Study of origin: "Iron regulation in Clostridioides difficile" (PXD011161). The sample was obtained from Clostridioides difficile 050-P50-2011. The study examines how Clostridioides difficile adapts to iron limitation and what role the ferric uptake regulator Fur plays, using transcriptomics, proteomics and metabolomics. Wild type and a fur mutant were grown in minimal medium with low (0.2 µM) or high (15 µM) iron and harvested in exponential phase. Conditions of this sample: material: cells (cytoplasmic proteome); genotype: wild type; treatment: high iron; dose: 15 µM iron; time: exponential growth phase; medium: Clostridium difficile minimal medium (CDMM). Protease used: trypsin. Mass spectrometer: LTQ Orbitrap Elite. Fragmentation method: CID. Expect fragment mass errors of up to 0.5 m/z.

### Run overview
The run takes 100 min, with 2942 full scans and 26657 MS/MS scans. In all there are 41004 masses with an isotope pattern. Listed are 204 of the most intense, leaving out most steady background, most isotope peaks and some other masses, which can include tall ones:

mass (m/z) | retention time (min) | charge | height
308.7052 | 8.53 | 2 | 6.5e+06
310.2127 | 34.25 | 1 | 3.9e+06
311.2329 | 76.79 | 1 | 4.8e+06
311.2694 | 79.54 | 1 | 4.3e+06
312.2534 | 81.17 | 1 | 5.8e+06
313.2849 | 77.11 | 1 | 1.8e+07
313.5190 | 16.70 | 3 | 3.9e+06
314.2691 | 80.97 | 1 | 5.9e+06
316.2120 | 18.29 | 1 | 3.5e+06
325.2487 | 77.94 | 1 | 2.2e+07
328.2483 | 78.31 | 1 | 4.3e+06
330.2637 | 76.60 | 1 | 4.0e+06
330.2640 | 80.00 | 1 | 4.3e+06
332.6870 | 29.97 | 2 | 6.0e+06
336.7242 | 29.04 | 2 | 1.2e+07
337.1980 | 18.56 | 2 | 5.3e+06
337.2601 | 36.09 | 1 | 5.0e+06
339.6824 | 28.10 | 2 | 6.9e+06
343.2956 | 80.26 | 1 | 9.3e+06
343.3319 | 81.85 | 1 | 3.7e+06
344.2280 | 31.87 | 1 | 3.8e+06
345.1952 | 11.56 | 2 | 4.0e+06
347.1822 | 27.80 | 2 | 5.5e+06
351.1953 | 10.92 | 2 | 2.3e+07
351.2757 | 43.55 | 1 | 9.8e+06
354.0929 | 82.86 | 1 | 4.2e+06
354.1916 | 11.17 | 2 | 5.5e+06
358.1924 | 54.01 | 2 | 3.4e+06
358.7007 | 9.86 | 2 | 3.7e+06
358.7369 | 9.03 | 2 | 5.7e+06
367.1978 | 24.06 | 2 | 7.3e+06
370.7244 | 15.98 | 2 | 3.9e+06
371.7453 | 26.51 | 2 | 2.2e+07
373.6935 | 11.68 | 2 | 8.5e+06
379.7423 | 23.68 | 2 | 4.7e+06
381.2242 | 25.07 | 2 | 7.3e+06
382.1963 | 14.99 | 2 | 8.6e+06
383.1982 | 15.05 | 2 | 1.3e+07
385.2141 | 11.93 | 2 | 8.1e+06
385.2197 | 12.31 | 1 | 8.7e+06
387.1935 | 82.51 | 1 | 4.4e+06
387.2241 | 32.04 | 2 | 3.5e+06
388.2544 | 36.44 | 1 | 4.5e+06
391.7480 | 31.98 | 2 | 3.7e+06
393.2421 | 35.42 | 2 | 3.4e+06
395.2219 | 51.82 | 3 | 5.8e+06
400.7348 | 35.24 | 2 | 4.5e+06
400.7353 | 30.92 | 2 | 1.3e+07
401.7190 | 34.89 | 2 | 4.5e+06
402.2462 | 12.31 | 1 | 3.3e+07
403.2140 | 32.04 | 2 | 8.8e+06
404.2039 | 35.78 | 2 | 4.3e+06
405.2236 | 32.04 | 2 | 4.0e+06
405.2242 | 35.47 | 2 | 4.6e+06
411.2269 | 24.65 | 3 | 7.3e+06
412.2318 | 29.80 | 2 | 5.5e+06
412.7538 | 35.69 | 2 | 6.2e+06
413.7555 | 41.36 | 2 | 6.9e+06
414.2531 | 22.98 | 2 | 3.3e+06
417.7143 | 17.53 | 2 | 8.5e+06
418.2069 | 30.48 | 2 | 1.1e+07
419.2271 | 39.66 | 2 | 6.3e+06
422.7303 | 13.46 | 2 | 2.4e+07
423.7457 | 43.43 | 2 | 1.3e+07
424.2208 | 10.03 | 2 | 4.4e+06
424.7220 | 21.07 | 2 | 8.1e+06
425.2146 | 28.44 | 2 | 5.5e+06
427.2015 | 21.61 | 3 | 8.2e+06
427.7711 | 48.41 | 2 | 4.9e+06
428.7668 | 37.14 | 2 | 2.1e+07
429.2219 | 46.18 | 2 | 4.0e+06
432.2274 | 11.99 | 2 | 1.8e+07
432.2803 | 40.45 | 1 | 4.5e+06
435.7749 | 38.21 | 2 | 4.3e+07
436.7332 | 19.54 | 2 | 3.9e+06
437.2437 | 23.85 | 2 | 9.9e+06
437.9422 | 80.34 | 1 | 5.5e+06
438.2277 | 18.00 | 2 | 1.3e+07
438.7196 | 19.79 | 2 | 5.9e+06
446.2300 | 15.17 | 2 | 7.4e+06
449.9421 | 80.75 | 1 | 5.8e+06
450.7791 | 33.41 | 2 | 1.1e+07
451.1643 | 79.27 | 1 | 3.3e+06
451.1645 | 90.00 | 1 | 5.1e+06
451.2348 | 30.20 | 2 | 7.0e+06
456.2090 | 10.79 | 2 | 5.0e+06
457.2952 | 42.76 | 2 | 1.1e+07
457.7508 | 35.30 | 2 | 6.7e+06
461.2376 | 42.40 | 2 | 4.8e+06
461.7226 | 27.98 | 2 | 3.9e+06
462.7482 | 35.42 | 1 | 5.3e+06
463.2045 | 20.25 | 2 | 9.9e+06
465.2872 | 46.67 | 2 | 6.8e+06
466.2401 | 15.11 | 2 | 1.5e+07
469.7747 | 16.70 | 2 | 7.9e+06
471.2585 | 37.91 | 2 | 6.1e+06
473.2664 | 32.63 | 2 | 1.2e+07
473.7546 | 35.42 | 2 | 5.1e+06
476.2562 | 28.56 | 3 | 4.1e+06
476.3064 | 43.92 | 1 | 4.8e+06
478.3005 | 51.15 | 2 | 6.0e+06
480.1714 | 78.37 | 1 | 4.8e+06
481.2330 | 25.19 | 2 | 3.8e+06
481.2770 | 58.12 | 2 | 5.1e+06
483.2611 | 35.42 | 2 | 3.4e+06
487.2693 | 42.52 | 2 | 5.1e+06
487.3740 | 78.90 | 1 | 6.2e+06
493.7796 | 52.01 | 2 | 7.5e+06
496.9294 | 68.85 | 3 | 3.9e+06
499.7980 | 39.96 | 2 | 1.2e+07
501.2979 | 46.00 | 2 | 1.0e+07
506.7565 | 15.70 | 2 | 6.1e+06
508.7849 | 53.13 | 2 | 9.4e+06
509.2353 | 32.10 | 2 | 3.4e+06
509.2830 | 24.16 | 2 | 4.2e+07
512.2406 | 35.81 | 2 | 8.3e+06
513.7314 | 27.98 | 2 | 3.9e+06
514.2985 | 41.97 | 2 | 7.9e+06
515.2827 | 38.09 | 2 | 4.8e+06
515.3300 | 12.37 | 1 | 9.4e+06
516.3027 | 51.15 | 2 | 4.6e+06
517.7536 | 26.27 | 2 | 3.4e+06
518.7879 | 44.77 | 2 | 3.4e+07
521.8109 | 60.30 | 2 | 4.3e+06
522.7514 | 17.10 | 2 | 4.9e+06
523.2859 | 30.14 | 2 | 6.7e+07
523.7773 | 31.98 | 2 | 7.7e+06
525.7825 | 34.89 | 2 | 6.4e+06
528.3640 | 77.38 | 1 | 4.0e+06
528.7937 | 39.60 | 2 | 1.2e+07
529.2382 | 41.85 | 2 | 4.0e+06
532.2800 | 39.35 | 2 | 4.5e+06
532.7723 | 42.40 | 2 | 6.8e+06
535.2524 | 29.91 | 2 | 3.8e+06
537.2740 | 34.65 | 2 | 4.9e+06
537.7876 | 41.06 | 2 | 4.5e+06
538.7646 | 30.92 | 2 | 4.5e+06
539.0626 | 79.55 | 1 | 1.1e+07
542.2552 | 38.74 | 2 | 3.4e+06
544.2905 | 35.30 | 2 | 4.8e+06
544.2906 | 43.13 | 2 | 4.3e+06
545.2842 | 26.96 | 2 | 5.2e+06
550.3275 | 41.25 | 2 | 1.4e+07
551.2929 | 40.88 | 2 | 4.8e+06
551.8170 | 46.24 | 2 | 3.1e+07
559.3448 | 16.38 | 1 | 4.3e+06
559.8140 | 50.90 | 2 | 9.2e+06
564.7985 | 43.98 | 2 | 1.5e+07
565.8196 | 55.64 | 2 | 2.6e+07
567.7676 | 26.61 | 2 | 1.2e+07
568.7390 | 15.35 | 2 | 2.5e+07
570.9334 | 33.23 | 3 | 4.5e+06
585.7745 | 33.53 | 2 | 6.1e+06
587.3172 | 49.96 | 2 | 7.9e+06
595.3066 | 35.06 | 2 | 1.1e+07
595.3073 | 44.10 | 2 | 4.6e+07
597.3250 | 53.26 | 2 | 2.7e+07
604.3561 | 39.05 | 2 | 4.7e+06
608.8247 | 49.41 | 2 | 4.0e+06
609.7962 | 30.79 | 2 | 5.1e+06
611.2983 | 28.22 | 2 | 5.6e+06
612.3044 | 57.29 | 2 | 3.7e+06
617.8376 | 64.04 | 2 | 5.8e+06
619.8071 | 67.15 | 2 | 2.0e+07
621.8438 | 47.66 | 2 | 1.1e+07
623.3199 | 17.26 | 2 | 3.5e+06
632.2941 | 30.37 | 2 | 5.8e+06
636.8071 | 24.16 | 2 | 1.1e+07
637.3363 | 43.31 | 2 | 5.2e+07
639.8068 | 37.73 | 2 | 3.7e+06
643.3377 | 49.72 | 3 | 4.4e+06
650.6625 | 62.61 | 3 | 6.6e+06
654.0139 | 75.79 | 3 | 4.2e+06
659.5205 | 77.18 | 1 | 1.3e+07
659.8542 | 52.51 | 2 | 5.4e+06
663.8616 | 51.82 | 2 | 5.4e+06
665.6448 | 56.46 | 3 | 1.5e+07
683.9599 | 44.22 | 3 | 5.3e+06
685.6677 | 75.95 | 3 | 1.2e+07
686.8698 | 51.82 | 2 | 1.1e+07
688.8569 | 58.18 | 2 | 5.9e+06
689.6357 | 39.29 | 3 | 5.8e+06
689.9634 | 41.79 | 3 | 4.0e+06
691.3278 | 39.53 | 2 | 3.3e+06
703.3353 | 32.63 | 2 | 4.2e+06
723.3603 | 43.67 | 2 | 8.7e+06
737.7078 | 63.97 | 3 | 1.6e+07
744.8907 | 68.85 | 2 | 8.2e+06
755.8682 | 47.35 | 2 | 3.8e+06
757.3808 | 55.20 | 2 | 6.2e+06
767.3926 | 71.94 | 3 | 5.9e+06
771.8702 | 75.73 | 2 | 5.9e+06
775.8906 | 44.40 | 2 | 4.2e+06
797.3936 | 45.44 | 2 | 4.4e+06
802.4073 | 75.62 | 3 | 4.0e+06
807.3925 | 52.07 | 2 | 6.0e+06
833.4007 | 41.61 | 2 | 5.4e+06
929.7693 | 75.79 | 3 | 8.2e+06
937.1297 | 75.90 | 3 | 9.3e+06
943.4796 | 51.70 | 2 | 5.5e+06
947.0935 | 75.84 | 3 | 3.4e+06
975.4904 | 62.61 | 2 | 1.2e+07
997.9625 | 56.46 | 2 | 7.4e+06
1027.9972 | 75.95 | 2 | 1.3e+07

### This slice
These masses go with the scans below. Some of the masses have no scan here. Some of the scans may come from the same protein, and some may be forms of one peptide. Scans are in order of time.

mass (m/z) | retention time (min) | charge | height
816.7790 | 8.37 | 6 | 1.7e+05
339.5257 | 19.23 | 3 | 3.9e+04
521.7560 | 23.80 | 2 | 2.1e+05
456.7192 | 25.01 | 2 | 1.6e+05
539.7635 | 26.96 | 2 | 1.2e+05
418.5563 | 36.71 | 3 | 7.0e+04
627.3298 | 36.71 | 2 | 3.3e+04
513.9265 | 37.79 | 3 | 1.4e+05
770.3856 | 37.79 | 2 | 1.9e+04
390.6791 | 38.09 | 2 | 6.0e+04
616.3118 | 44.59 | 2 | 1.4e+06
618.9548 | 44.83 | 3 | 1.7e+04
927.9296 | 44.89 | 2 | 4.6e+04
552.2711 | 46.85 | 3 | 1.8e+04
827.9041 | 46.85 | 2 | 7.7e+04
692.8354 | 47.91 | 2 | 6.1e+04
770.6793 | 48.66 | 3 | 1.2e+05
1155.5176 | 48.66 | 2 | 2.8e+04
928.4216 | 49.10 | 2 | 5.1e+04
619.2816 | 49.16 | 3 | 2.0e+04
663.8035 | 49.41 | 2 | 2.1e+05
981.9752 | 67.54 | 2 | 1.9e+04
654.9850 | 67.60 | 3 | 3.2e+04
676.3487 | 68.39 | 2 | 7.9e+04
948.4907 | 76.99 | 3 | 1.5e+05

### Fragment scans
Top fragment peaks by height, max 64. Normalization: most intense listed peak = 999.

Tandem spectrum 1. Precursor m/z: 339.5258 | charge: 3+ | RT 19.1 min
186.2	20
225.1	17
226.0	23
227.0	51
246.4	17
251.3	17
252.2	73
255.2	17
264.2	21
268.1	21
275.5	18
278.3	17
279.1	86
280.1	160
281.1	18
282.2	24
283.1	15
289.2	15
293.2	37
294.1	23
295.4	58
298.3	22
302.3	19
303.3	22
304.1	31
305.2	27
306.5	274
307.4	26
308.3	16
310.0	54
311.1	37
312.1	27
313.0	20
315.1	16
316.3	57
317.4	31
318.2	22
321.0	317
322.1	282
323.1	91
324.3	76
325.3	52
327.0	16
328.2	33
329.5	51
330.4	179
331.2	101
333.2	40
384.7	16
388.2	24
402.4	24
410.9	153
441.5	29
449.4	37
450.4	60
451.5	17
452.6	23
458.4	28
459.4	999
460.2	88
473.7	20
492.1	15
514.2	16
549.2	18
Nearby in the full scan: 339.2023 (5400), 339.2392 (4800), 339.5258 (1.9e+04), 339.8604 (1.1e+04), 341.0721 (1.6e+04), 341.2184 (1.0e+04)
Explained peaks: none
Ranked matches: none found

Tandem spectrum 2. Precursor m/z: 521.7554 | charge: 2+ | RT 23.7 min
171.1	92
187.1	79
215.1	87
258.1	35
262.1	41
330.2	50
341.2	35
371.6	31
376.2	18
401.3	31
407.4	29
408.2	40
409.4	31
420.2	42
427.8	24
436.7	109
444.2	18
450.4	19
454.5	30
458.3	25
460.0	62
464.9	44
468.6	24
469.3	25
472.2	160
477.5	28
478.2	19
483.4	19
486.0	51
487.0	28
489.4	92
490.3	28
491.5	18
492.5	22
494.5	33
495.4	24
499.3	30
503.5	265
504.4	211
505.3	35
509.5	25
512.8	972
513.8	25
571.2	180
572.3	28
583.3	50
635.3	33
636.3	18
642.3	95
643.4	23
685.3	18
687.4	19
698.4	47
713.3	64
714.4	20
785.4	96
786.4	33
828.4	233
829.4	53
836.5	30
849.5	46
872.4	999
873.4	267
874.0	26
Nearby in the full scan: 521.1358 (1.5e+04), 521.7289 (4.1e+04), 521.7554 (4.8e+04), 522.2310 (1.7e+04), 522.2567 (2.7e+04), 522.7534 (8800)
Explained peaks: y(4) = 420.2 | y(5) = 583.3 | y(6) = 698.4 | y(7) = 785.4 | y(8) = 872.4 | y(8)^2 = 436.7 | b(2) = 171.1 | b(3) = 258.1 | parent-18^2 = 512.8 | y(7) isotope = 786.4 | y(8) isotope = 873.4
Ranked matches:
* AVSSDYSSVK	0.99
Source protein: Penicillin-binding protein with a N-terminal TonB-box (ftsI_2, A0AAX3GWR1)

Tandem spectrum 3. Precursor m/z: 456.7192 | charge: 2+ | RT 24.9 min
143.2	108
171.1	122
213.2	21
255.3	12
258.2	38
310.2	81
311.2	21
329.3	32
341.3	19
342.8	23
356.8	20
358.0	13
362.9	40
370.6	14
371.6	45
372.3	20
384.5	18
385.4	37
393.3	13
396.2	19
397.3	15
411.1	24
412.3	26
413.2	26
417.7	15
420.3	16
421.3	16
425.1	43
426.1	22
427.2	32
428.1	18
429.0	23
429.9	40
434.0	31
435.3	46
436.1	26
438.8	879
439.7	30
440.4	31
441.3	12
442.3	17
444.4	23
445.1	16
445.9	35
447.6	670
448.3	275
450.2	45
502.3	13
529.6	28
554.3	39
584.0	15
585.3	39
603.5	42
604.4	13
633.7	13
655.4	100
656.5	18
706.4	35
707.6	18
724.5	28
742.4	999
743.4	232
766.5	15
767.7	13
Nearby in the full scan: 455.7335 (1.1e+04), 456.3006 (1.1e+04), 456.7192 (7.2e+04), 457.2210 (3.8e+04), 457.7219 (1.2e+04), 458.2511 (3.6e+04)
Explained peaks: y(2) = 310.2 | y(4) = 554.3 | y(5) = 655.4 | y(6) = 742.4 | b(2) = 171.1 | b(3) = 258.2 | b(6)-18 = 585.3 | a(2) = 143.2 | parent-18^2 = 447.6 | y(5) isotope = 656.5 | y(6) isotope = 743.4
Ranked matches:
* GISTEDYK	0.99
Source protein: Penicillin-binding protein with a N-terminal TonB-box (ftsI_2, A0AAX3GWR1)

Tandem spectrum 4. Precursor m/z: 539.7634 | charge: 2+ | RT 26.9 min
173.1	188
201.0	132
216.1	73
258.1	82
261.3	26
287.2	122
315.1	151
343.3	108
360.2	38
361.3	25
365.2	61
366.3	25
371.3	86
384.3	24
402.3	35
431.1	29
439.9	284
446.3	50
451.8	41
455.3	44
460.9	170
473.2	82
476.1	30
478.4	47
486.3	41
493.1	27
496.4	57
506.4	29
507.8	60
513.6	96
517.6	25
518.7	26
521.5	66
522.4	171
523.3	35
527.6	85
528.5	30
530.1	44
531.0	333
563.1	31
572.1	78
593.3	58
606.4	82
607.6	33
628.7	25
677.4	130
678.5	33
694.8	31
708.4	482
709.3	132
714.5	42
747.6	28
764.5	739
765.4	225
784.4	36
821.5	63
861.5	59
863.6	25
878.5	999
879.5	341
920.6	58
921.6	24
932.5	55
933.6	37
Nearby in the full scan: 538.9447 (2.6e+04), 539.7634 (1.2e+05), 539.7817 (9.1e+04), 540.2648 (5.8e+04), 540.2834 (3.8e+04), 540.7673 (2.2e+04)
Explained peaks: y(2) = 261.3 | y(4) = 446.3 | y(5) = 593.3 | y(6) = 708.4 | y(7) = 821.5 | y(8) = 878.5 | y(8)^2 = 439.9 | b(2) = 201.0 | b(3) = 258.1 | b(4) = 371.3 | b(5) = 486.3 | b(9) = 932.5 | y(3)-17 = 315.1 | y(8)-17 = 861.5 | a(2) = 173.1 | a(4) = 343.3 | parent-18^2 = 531.0 | y(6) isotope = 709.3 | y(8) isotope = 879.5 | b(9) isotope = 933.6
Ranked matches:
* SIGIDM[+15.9949]NANK	0.99
Source protein: Penicillin-binding protein with a N-terminal TonB-box (ftsI_2, A0AAX3GWR1)

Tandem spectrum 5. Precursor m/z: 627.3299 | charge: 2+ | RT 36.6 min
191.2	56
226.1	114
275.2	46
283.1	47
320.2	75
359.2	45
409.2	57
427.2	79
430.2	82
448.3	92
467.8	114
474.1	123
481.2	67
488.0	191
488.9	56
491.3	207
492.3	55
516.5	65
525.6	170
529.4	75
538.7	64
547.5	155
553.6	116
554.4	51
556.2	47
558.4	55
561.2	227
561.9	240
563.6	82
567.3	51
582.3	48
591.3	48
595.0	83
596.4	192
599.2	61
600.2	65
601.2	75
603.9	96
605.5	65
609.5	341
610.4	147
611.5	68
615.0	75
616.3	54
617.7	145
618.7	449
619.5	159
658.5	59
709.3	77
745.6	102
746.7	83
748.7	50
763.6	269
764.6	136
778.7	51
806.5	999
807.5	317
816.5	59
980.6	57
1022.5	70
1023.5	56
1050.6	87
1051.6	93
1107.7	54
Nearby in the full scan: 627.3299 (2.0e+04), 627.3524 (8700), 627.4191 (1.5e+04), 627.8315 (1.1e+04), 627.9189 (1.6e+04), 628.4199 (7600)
Explained peaks: y(3) = 275.2 | y(6) = 596.4 | y(7) = 709.3 | y(8) = 806.5 | y(9)^2 = 467.8 | y(10)^2 = 525.6 | b(3) = 320.2 | b(4) = 448.3 | b(6) = 658.5 | b(7) = 745.6 | b(8) = 816.5 | b(10) = 1050.6 | b(11) = 1107.7 | y(5)-18 = 491.3 | b(4)-18 = 430.2 | parent-18^2 = 618.7 | y(8) isotope = 807.5
Ranked matches:
* FGDKPISAYAGK	0.99
Source protein: Penicillin-binding protein with a N-terminal TonB-box (ftsI_2, A0AAX3GWR1)

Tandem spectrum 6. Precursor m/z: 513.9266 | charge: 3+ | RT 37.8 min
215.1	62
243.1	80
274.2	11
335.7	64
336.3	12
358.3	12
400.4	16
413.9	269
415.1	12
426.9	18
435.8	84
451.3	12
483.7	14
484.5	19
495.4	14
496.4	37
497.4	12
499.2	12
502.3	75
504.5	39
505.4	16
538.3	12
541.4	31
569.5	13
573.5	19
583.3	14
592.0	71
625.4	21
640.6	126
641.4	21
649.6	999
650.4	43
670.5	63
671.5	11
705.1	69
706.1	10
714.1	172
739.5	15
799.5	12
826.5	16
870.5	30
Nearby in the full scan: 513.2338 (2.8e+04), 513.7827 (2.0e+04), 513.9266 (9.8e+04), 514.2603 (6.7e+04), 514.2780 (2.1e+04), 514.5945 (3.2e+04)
Explained peaks: y(5) = 625.4 | y(9)^2 = 541.4 | y(10)^2 = 592.0 | y(11)^2 = 649.6 | y(12)^2 = 714.1 | b(2) = 243.1 | y(11)-18^2 = 640.6 | a(2) = 215.1
Ranked matches:
* LEDTDKVNSSYLR	0.99
Source protein: Penicillin-binding protein with a N-terminal TonB-box (ftsI_2, A0AAX3GWR1)

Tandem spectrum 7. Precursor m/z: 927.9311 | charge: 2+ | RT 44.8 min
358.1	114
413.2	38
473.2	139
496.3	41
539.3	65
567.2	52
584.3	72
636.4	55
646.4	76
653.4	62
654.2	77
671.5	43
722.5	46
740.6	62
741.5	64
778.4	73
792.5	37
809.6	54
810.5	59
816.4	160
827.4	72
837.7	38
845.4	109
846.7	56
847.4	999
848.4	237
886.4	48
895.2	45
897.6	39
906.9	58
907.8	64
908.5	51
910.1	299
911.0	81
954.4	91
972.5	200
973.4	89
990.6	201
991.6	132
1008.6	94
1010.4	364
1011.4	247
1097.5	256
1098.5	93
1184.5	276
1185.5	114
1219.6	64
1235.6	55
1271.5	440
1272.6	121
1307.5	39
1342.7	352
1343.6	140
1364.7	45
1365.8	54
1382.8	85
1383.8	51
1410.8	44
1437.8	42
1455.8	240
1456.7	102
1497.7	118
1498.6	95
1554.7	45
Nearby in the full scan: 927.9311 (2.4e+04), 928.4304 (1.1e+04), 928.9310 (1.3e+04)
Explained peaks: y(3) = 358.1 | y(4) = 473.2 | y(5) = 636.4 | y(7) = 847.4 | y(8) = 1010.4 | y(9) = 1097.5 | y(10) = 1184.5 | y(11) = 1271.5 | y(12) = 1342.7 | y(13) = 1455.8 | y(14) = 1554.7 | b(6) = 584.3 | b(7) = 671.5 | b(9) = 845.4 | b(10) = 1008.6 | b(12) = 1219.6 | b(14) = 1497.7 | y(13)-18 = 1437.8 | b(5)-17 = 496.3 | b(6)-17 = 567.2 | b(7)-18 = 653.4 | b(7)-17 = 654.2 | b(8)-17 = 741.5 | b(9)-18 = 827.4 | b(10)-18 = 990.6 | b(13)-18 = 1364.7 | b(13)-17 = 1365.8 | y(7) isotope = 848.4 | b(10)-18 isotope = 991.6 | y(8) isotope = 1011.4 | y(9) isotope = 1098.5 | y(10) isotope = 1185.5 | y(11) isotope = 1272.6 | y(12) isotope = 1343.6 | y(13) isotope = 1456.7 | b(14) isotope = 1498.6
Ranked matches:
* NGEVLASSSYPNYDPNK	0.99
Source protein: Penicillin-binding protein with a N-terminal TonB-box (ftsI_2, A0AAX3GWR1)

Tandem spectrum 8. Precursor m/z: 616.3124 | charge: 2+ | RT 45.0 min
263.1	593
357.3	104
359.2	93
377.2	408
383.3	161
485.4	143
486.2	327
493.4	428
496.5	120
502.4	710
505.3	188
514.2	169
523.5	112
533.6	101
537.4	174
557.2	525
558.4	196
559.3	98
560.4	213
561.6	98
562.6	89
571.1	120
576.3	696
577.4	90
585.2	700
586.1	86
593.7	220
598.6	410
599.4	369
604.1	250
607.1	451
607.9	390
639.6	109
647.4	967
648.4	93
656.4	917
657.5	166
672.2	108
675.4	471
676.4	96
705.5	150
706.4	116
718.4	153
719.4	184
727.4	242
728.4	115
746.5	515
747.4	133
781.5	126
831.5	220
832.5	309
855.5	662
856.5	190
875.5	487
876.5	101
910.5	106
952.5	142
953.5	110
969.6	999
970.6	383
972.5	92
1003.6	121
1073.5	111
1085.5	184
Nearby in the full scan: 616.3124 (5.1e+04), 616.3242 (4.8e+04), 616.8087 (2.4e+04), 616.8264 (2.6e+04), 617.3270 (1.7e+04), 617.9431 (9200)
Explained peaks: y(5) = 560.4 | y(6) = 647.4 | y(7) = 746.5 | y(8) = 875.5 | y(9) = 1003.6 | y(9)^2 = 502.4 | b(3) = 357.3 | b(4) = 486.2 | b(5) = 585.2 | b(6) = 672.2 | b(9) = 972.5 | b(10) = 1085.5 | parent-18^2 = 607.1 | b(5) isotope = 586.1 | y(6) isotope = 648.4 | y(7) isotope = 747.4 | y(8) isotope = 876.5
Ranked matches:
* DLQEVSDNALK	0.99
Source protein: Penicillin-binding protein with a N-terminal TonB-box (ftsI_2, A0AAX3GWR1)

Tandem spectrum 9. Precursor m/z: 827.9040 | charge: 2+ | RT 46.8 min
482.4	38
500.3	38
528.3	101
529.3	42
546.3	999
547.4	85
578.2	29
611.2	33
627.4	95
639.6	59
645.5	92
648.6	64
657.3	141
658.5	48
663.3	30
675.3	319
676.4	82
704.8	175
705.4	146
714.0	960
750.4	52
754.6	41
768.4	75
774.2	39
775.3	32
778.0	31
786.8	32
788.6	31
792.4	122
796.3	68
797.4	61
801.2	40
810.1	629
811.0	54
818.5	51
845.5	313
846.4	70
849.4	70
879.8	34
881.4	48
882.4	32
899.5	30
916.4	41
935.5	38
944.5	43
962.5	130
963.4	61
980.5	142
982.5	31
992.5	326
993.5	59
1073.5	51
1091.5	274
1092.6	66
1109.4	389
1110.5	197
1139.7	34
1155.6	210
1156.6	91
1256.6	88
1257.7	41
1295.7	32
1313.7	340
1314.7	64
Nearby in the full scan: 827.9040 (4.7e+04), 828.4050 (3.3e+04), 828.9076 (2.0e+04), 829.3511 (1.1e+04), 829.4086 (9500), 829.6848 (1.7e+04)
Explained peaks: y(5) = 546.3 | y(6) = 675.3 | y(7) = 788.6 | y(8) = 845.5 | y(9) = 992.5 | y(10) = 1155.6 | y(11) = 1256.6 | y(12) = 1313.7 | y(13)^2 = 714.0 | b(5) = 500.3 | b(6) = 663.3 | b(9) = 980.5 | y(5)-18 = 528.3 | y(12)-18 = 1295.7 | b(6)-18 = 645.5 | b(7)-18 = 792.4 | b(8)-18 = 849.4 | b(9)-18 = 962.5 | b(10)-18 = 1091.5 | y(6)-18 or y(12)^2 = 657.3 | y(5) isotope = 547.4 | y(6) isotope = 676.4 | y(8) isotope = 846.4 | b(9)-18 isotope = 963.4 | y(9) isotope = 993.5 | b(10)-18 isotope = 1092.6 | y(10) isotope = 1156.6 | y(11) isotope = 1257.7 | y(12) isotope = 1314.7
Ranked matches:
* EVIGTYM[+15.9949]GLEPTNSK	0.99
Source protein: Penicillin-binding protein with a N-terminal TonB-box (ftsI_2, A0AAX3GWR1)

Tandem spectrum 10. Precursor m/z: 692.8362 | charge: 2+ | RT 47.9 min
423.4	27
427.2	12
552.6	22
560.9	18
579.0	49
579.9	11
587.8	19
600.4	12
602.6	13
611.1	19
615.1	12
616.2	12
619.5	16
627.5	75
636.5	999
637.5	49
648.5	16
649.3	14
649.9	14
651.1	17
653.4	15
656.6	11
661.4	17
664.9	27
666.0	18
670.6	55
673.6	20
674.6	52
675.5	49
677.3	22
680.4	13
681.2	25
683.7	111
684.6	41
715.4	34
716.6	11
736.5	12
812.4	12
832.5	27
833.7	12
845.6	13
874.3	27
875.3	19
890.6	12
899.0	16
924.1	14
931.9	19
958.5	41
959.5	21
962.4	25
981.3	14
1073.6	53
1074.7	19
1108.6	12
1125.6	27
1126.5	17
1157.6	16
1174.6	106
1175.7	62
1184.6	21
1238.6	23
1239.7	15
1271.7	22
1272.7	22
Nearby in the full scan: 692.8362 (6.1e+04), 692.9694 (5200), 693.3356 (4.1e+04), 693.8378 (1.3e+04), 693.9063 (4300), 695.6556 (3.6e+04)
Explained peaks: y(3) = 423.4 | y(4) = 552.6 | y(5) = 715.4 | y(7) = 958.5 | y(8) = 1073.6 | y(9) = 1174.6 | y(10) = 1271.7 | y(10)^2 = 636.5 | b(8) = 962.4 | b(9) = 1125.6 | b(10) = 1238.6 | parent-18^2 = 683.7 | y(7) isotope = 959.5 | y(8) isotope = 1074.7 | b(9) isotope = 1126.5 | y(9) isotope = 1175.7 | b(10) isotope = 1239.7 | y(10) isotope = 1272.7
Ranked matches:
* IPTDNEYEYLK	0.99
Source protein: Penicillin-binding protein with a N-terminal TonB-box (ftsI_2, A0AAX3GWR1)

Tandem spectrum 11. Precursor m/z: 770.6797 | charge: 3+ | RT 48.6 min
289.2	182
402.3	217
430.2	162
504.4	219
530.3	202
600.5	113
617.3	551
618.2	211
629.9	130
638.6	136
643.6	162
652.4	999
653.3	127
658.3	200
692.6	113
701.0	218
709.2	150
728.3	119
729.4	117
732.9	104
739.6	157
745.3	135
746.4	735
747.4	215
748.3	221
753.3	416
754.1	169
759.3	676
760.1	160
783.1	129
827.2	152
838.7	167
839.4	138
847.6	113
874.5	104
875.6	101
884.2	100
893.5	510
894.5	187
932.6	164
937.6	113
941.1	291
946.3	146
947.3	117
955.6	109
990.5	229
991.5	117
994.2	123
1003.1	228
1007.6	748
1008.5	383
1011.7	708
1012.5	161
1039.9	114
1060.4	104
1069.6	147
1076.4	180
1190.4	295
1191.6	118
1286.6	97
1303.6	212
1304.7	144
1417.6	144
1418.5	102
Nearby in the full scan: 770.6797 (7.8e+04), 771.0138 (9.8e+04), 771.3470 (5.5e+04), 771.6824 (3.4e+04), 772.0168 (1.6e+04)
Explained peaks: y(2) = 289.2 | y(3) = 402.3 | y(4) = 530.3 | y(5) = 617.3 | y(6) = 746.4 | y(7) = 893.5 | y(8) = 1007.6 | y(8)^2 = 504.4 | y(14)^2 = 827.2 | y(15)^2 = 884.2 | y(16)^2 = 941.1 | b(4) = 430.2 | b(6) = 658.3 | b(7) = 745.3 | b(10) = 1076.4 | b(11) = 1190.4 | b(12) = 1303.6 | b(12)^2 = 652.4 | b(13) = 1417.6 | b(15)^2 = 847.6 | b(18)^2 = 1011.7 | y(6)-18 or b(7)-17 = 728.3 | y(17)^2 or y(8)-17 = 990.5 | y(5) isotope = 618.2 | y(6) isotope = 747.4 | y(7) isotope = 894.5 | y(8) isotope = 1008.5 | b(11) isotope = 1191.6 | b(12) isotope = 1304.7 | b(13) isotope = 1418.5
Ranked matches:
* TNDVNNSSDENINFESQINR	0.99
Source protein: Penicillin-binding protein with a N-terminal TonB-box (ftsI_2, A0AAX3GWR1)

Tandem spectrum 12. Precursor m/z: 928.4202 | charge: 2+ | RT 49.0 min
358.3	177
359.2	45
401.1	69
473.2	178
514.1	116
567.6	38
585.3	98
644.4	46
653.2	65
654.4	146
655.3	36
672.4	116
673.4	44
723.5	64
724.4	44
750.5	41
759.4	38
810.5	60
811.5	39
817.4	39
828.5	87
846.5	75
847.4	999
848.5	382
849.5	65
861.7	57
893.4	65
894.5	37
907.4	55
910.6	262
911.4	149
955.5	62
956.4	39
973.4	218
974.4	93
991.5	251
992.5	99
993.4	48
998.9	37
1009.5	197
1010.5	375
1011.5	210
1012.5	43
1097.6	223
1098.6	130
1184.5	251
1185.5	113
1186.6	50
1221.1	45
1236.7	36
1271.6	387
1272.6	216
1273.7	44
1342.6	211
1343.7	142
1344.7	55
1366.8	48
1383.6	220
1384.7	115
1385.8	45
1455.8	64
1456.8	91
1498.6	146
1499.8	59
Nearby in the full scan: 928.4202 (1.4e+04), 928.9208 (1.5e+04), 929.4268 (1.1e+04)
Relative to scan 7, the neutral mass is about 0.98 Da heavier. The peaks in common include that scan's y(4), y(7), y(8), y(9), y(10), y(11), y(12) and y(13).
Explained peaks: y(3) = 358.3 | y(4) = 473.2 | y(7) = 847.4 | y(8) = 1010.5 | y(9) = 1097.6 | y(10) = 1184.5 | y(11) = 1271.6 | y(12) = 1342.6 | y(13) = 1455.8 | b(4) = 401.1 | b(6) = 585.3 | b(7) = 672.4 | b(8) = 759.4 | b(9) = 846.5 | b(10) = 1009.5 | b(13) = 1383.6 | b(14) = 1498.6 | b(7)-18 = 654.4 | b(10)-18 = 991.5 | a(7) = 644.4 | y(3) isotope = 359.2 | b(7) isotope = 673.4 | y(7) isotope = 848.5 | y(8) isotope = 1011.5 | y(9) isotope = 1098.6 | y(10) isotope = 1185.5 | y(11) isotope = 1272.6 | y(12) isotope = 1343.7 | b(13) isotope = 1384.7 | b(14) isotope = 1499.8
Ranked matches:
* N[+0.9840]GEVLASSSYPNYDPNK	0.98
Source protein: Penicillin-binding protein with a N-terminal TonB-box (ftsI_2, A0AAX3GWR1)

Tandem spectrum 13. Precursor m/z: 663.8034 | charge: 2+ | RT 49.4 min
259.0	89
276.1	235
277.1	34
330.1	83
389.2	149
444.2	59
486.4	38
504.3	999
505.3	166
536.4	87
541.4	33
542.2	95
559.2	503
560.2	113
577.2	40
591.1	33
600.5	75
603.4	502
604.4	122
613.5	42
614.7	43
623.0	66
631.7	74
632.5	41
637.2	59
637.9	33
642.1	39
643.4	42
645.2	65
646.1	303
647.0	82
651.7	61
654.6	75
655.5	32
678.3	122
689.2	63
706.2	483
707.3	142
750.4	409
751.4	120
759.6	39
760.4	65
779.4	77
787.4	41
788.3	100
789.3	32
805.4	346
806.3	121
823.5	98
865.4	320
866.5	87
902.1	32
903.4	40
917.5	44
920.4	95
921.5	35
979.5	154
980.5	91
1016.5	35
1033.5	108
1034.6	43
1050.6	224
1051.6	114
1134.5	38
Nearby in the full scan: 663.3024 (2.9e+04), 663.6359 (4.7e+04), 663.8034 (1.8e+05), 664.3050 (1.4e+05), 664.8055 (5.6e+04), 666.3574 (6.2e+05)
Explained peaks: y(2) = 276.1 | y(3) = 389.2 | y(4) = 504.3 | y(5) = 603.4 | y(6) = 750.4 | y(7) = 865.4 | y(8) = 979.5 | y(9) = 1050.6 | b(2) = 277.1 | b(5) = 577.2 | b(7) = 823.5 | y(4)-18 = 486.4 | b(2)-18 = 259.0 | b(3)-18 = 330.1 | b(4)-18 = 444.2 | b(5)-18 = 559.2 | b(6)-18 = 706.2 | b(7)-18 = 805.4 | b(8)-18 = 920.4 | b(10)-18 = 1134.5 | b(9)-18 or y(9)-17 = 1033.5 | y(4) isotope = 505.3 | y(5) isotope = 604.4 | y(6) isotope = 751.4 | y(7) isotope = 866.5 | b(8)-18 isotope = 921.5 | y(8) isotope = 980.5 | y(9) isotope = 1051.6
Ranked matches:
* EM[+15.9949]ANDFVDITR	0.99
Source protein: Penicillin-binding protein with a N-terminal TonB-box (ftsI_2, A0AAX3GWR1)

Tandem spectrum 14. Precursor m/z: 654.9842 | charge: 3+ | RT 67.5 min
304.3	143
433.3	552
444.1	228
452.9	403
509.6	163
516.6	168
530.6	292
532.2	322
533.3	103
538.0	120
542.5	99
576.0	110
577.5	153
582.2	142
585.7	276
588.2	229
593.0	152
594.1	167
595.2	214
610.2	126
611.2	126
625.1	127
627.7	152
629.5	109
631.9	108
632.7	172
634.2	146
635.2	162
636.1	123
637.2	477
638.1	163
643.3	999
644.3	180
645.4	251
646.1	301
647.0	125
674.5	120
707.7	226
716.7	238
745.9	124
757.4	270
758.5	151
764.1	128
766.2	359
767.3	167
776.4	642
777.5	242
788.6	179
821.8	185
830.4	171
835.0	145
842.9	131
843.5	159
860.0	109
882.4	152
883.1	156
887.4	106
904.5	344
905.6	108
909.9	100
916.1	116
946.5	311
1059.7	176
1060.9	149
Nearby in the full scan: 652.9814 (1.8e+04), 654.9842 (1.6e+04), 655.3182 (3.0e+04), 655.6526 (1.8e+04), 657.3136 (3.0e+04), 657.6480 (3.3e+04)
Explained peaks: y(2) = 304.3 | y(3) = 433.3 | y(4) = 532.2 | y(6) = 776.4 | y(7) = 904.5 | y(7)^2 = 452.9 | y(8)^2 = 509.6 | y(9)^2 = 538.0 | y(11)^2 = 645.4 | b(6) = 674.5 | b(7) = 788.6 | b(9) = 946.5 | b(10) = 1059.7 | b(10)^2 = 530.6 | b(13)^2 = 716.7 | b(14)^2 = 766.2 | y(7)-17 = 887.4 | y(4) isotope = 533.3 | y(6) isotope = 777.5 | y(7) isotope = 905.6
Ranked matches:
* LFGLDQNTGLQDEVEER	0.99
Source protein: Penicillin-binding protein with a N-terminal TonB-box (ftsI_2, A0AAX3GWR1)

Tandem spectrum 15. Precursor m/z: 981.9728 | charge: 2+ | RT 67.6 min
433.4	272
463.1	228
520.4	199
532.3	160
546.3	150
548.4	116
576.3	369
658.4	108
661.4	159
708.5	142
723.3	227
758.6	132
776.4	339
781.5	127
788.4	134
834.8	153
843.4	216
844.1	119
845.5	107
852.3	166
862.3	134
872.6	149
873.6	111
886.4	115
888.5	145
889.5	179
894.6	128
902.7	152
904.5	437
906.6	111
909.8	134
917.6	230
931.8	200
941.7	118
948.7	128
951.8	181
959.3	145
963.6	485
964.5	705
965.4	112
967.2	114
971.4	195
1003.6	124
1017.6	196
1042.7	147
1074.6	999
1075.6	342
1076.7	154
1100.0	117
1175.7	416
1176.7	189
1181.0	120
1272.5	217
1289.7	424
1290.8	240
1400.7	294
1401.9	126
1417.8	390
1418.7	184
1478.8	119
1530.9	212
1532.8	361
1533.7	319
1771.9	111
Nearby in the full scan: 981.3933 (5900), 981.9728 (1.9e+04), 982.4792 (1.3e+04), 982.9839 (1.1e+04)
Same neutral mass as scan 14, in a different charge state and at about the same time. Shared peaks include that scan's b(7), y(3), y(4), y(6) and y(7).
Explained peaks: y(3) = 433.4 | y(4) = 532.3 | y(5) = 661.4 | y(6) = 776.4 | y(7) = 904.5 | y(8) = 1017.6 | y(9) = 1074.6 | y(10) = 1175.7 | y(11) = 1289.7 | y(12) = 1417.8 | y(13) = 1532.8 | y(15)^2 = 852.3 | b(5) = 546.3 | b(7) = 788.4 | b(8) = 889.5 | b(14) = 1530.9 | y(12)-17 = 1400.7 | b(8)-17 = 872.6 | b(10)-17 = 1042.7 | b(16)-17 = 1771.9 | y(9) isotope = 1075.6 | y(10) isotope = 1176.7 | y(11) isotope = 1290.8 | y(12)-17 isotope = 1401.9 | y(12) isotope = 1418.7 | y(13) isotope = 1533.7
Ranked matches:
* LFGLDQNTGLQDEVEER	0.99
Source protein: Penicillin-binding protein with a N-terminal TonB-box (ftsI_2, A0AAX3GWR1)

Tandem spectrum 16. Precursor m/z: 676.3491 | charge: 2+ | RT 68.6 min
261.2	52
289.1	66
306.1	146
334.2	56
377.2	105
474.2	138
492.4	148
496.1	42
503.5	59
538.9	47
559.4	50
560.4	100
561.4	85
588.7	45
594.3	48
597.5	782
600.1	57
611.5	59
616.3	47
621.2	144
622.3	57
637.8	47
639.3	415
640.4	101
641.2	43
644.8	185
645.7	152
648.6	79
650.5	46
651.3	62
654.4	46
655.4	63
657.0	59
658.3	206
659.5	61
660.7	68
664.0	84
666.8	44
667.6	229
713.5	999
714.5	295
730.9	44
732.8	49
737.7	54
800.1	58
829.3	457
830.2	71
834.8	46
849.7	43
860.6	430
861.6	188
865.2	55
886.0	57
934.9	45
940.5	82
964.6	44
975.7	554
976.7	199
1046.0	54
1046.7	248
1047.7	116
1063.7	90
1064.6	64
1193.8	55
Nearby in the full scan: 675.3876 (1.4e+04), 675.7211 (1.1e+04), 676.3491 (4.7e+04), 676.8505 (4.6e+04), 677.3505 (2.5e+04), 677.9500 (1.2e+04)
Explained peaks: y(5) = 503.5 | y(7) = 713.5 | y(8) = 860.6 | y(9) = 975.7 | y(10) = 1046.7 | y(11) = 1193.8 | y(11)^2 = 597.5 | b(3) = 306.1 | b(4) = 377.2 | b(5) = 492.4 | b(6) = 639.3 | b(9) = 964.6 | b(10) = 1063.7 | b(5)-18 = 474.2 | b(6)-18 = 621.2 | parent-18^2 = 667.6 | b(6)-18 isotope = 622.3 | b(6) isotope = 640.4 | y(7) isotope = 714.5 | y(8) isotope = 861.6 | y(9) isotope = 976.7 | y(10) isotope = 1047.7 | b(10) isotope = 1064.6
Ranked matches:
* SAFADFPIDVAAK	0.99
Source protein: Penicillin-binding protein with a N-terminal TonB-box (ftsI_2, A0AAX3GWR1)

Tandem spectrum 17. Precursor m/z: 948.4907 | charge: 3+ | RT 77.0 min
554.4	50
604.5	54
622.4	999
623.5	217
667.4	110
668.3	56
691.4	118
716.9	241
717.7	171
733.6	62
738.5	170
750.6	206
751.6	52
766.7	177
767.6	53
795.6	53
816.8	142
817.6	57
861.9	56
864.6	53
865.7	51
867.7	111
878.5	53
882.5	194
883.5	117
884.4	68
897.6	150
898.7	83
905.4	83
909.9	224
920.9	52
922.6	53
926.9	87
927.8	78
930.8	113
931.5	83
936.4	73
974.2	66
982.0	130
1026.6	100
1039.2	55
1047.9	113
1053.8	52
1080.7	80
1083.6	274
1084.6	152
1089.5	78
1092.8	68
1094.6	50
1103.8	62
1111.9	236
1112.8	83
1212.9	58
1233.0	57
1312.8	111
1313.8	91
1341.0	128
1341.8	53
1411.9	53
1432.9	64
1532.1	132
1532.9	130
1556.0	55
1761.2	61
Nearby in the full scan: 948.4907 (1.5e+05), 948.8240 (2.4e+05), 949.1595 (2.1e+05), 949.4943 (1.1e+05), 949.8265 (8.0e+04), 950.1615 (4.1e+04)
Explained peaks: y(6) = 622.4 | y(7) = 750.6 | y(8) = 897.6 | y(9) = 1026.6 | y(10) = 1083.6 | y(12) = 1312.8 | y(13) = 1411.9 | y(18)^2 = 982.0 | y(20)^2 = 1053.8 | b(5) = 554.4 | b(6) = 667.4 | b(7) = 738.5 | b(8) = 795.6 | b(9) = 882.5 | b(11) = 1092.8 | b(14) = 1432.9 | b(14)^2 = 716.9 | b(15) = 1532.1 | b(15)^2 = 766.7 | b(17) = 1761.2 | b(18)^2 = 909.9 | b(19)^2 = 974.2 | b(20)^2 = 1047.9 | b(21)^2 = 1111.9 | y(6)-18 = 604.5 | y(16)-18^2 = 867.7 | y(6) isotope = 623.5 | b(6) isotope = 668.3 | y(7) isotope = 751.6 | b(9) isotope = 883.5 | y(8) isotope = 898.7 | y(10) isotope = 1084.6 | y(12) isotope = 1313.8 | b(15) isotope = 1532.9
Ranked matches:
* NPNDLLAGSPLLNLVTQGEFQPGSSFK	0.99
Source protein: Penicillin-binding protein with a N-terminal TonB-box (ftsI_2, A0AAX3GWR1)

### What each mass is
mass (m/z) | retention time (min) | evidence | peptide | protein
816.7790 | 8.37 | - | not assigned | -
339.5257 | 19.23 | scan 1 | not assigned | -
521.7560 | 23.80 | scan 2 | AVSSDYSSVK | Penicillin-binding protein with a N-terminal TonB-box (A0AAX3GWR1)
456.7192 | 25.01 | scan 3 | GISTEDYK | Penicillin-binding protein with a N-terminal TonB-box (A0AAX3GWR1)
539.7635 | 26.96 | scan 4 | SIGIDM[+15.9949]NANK | Penicillin-binding protein with a N-terminal TonB-box (A0AAX3GWR1)
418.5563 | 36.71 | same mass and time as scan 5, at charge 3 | FGDKPISAYAGK | Penicillin-binding protein with a N-terminal TonB-box (A0AAX3GWR1)
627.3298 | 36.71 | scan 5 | FGDKPISAYAGK | Penicillin-binding protein with a N-terminal TonB-box (A0AAX3GWR1)
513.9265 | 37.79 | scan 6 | LEDTDKVNSSYLR | Penicillin-binding protein with a N-terminal TonB-box (A0AAX3GWR1)
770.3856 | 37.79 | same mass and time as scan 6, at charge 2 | LEDTDKVNSSYLR | Penicillin-binding protein with a N-terminal TonB-box (A0AAX3GWR1)
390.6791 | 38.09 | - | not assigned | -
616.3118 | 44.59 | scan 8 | DLQEVSDNALK | Penicillin-binding protein with a N-terminal TonB-box (A0AAX3GWR1)
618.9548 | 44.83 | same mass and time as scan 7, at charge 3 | NGEVLASSSYPNYDPNK | Penicillin-binding protein with a N-terminal TonB-box (A0AAX3GWR1)
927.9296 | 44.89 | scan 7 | NGEVLASSSYPNYDPNK | Penicillin-binding protein with a N-terminal TonB-box (A0AAX3GWR1)
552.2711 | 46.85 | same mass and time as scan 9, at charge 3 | EVIGTYM[+15.9949]GLEPTNSK | Penicillin-binding protein with a N-terminal TonB-box (A0AAX3GWR1)
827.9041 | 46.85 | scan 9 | EVIGTYM[+15.9949]GLEPTNSK | Penicillin-binding protein with a N-terminal TonB-box (A0AAX3GWR1)
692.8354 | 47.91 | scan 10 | IPTDNEYEYLK | Penicillin-binding protein with a N-terminal TonB-box (A0AAX3GWR1)
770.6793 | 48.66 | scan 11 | TNDVNNSSDENINFESQINR | Penicillin-binding protein with a N-terminal TonB-box (A0AAX3GWR1)
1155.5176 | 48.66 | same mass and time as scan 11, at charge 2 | TNDVNNSSDENINFESQINR | Penicillin-binding protein with a N-terminal TonB-box (A0AAX3GWR1)
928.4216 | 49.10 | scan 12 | N[+0.9840]GEVLASSSYPNYDPNK | Penicillin-binding protein with a N-terminal TonB-box (A0AAX3GWR1)
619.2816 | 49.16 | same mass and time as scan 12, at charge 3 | N[+0.9840]GEVLASSSYPNYDPNK | Penicillin-binding protein with a N-terminal TonB-box (A0AAX3GWR1)
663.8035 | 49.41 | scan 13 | EM[+15.9949]ANDFVDITR | Penicillin-binding protein with a N-terminal TonB-box (A0AAX3GWR1)
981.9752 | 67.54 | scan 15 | LFGLDQNTGLQDEVEER | Penicillin-binding protein with a N-terminal TonB-box (A0AAX3GWR1)
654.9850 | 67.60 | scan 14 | LFGLDQNTGLQDEVEER | Penicillin-binding protein with a N-terminal TonB-box (A0AAX3GWR1)
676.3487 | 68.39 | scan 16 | SAFADFPIDVAAK | Penicillin-binding protein with a N-terminal TonB-box (A0AAX3GWR1)
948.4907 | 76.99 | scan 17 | NPNDLLAGSPLLNLVTQGEFQPGSSFK | Penicillin-binding protein with a N-terminal TonB-box (A0AAX3GWR1)

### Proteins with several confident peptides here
- Scans 2, 3, 4, 5, 6, 7, 8, 9, 10, 11, 12, 13, 14, 15, 16 and 17: 14 peptides of Penicillin-binding protein with a N-terminal TonB-box (ftsI_2, A0AAX3GWR1). These scans cover residues 386-396, 412-423, 436-452, 456-463, 469-495, 569-578, 585-601, 626-636, 740-749, 785-797, 807-817, 882-894, 954-968 and 973-992 of its 992 residues.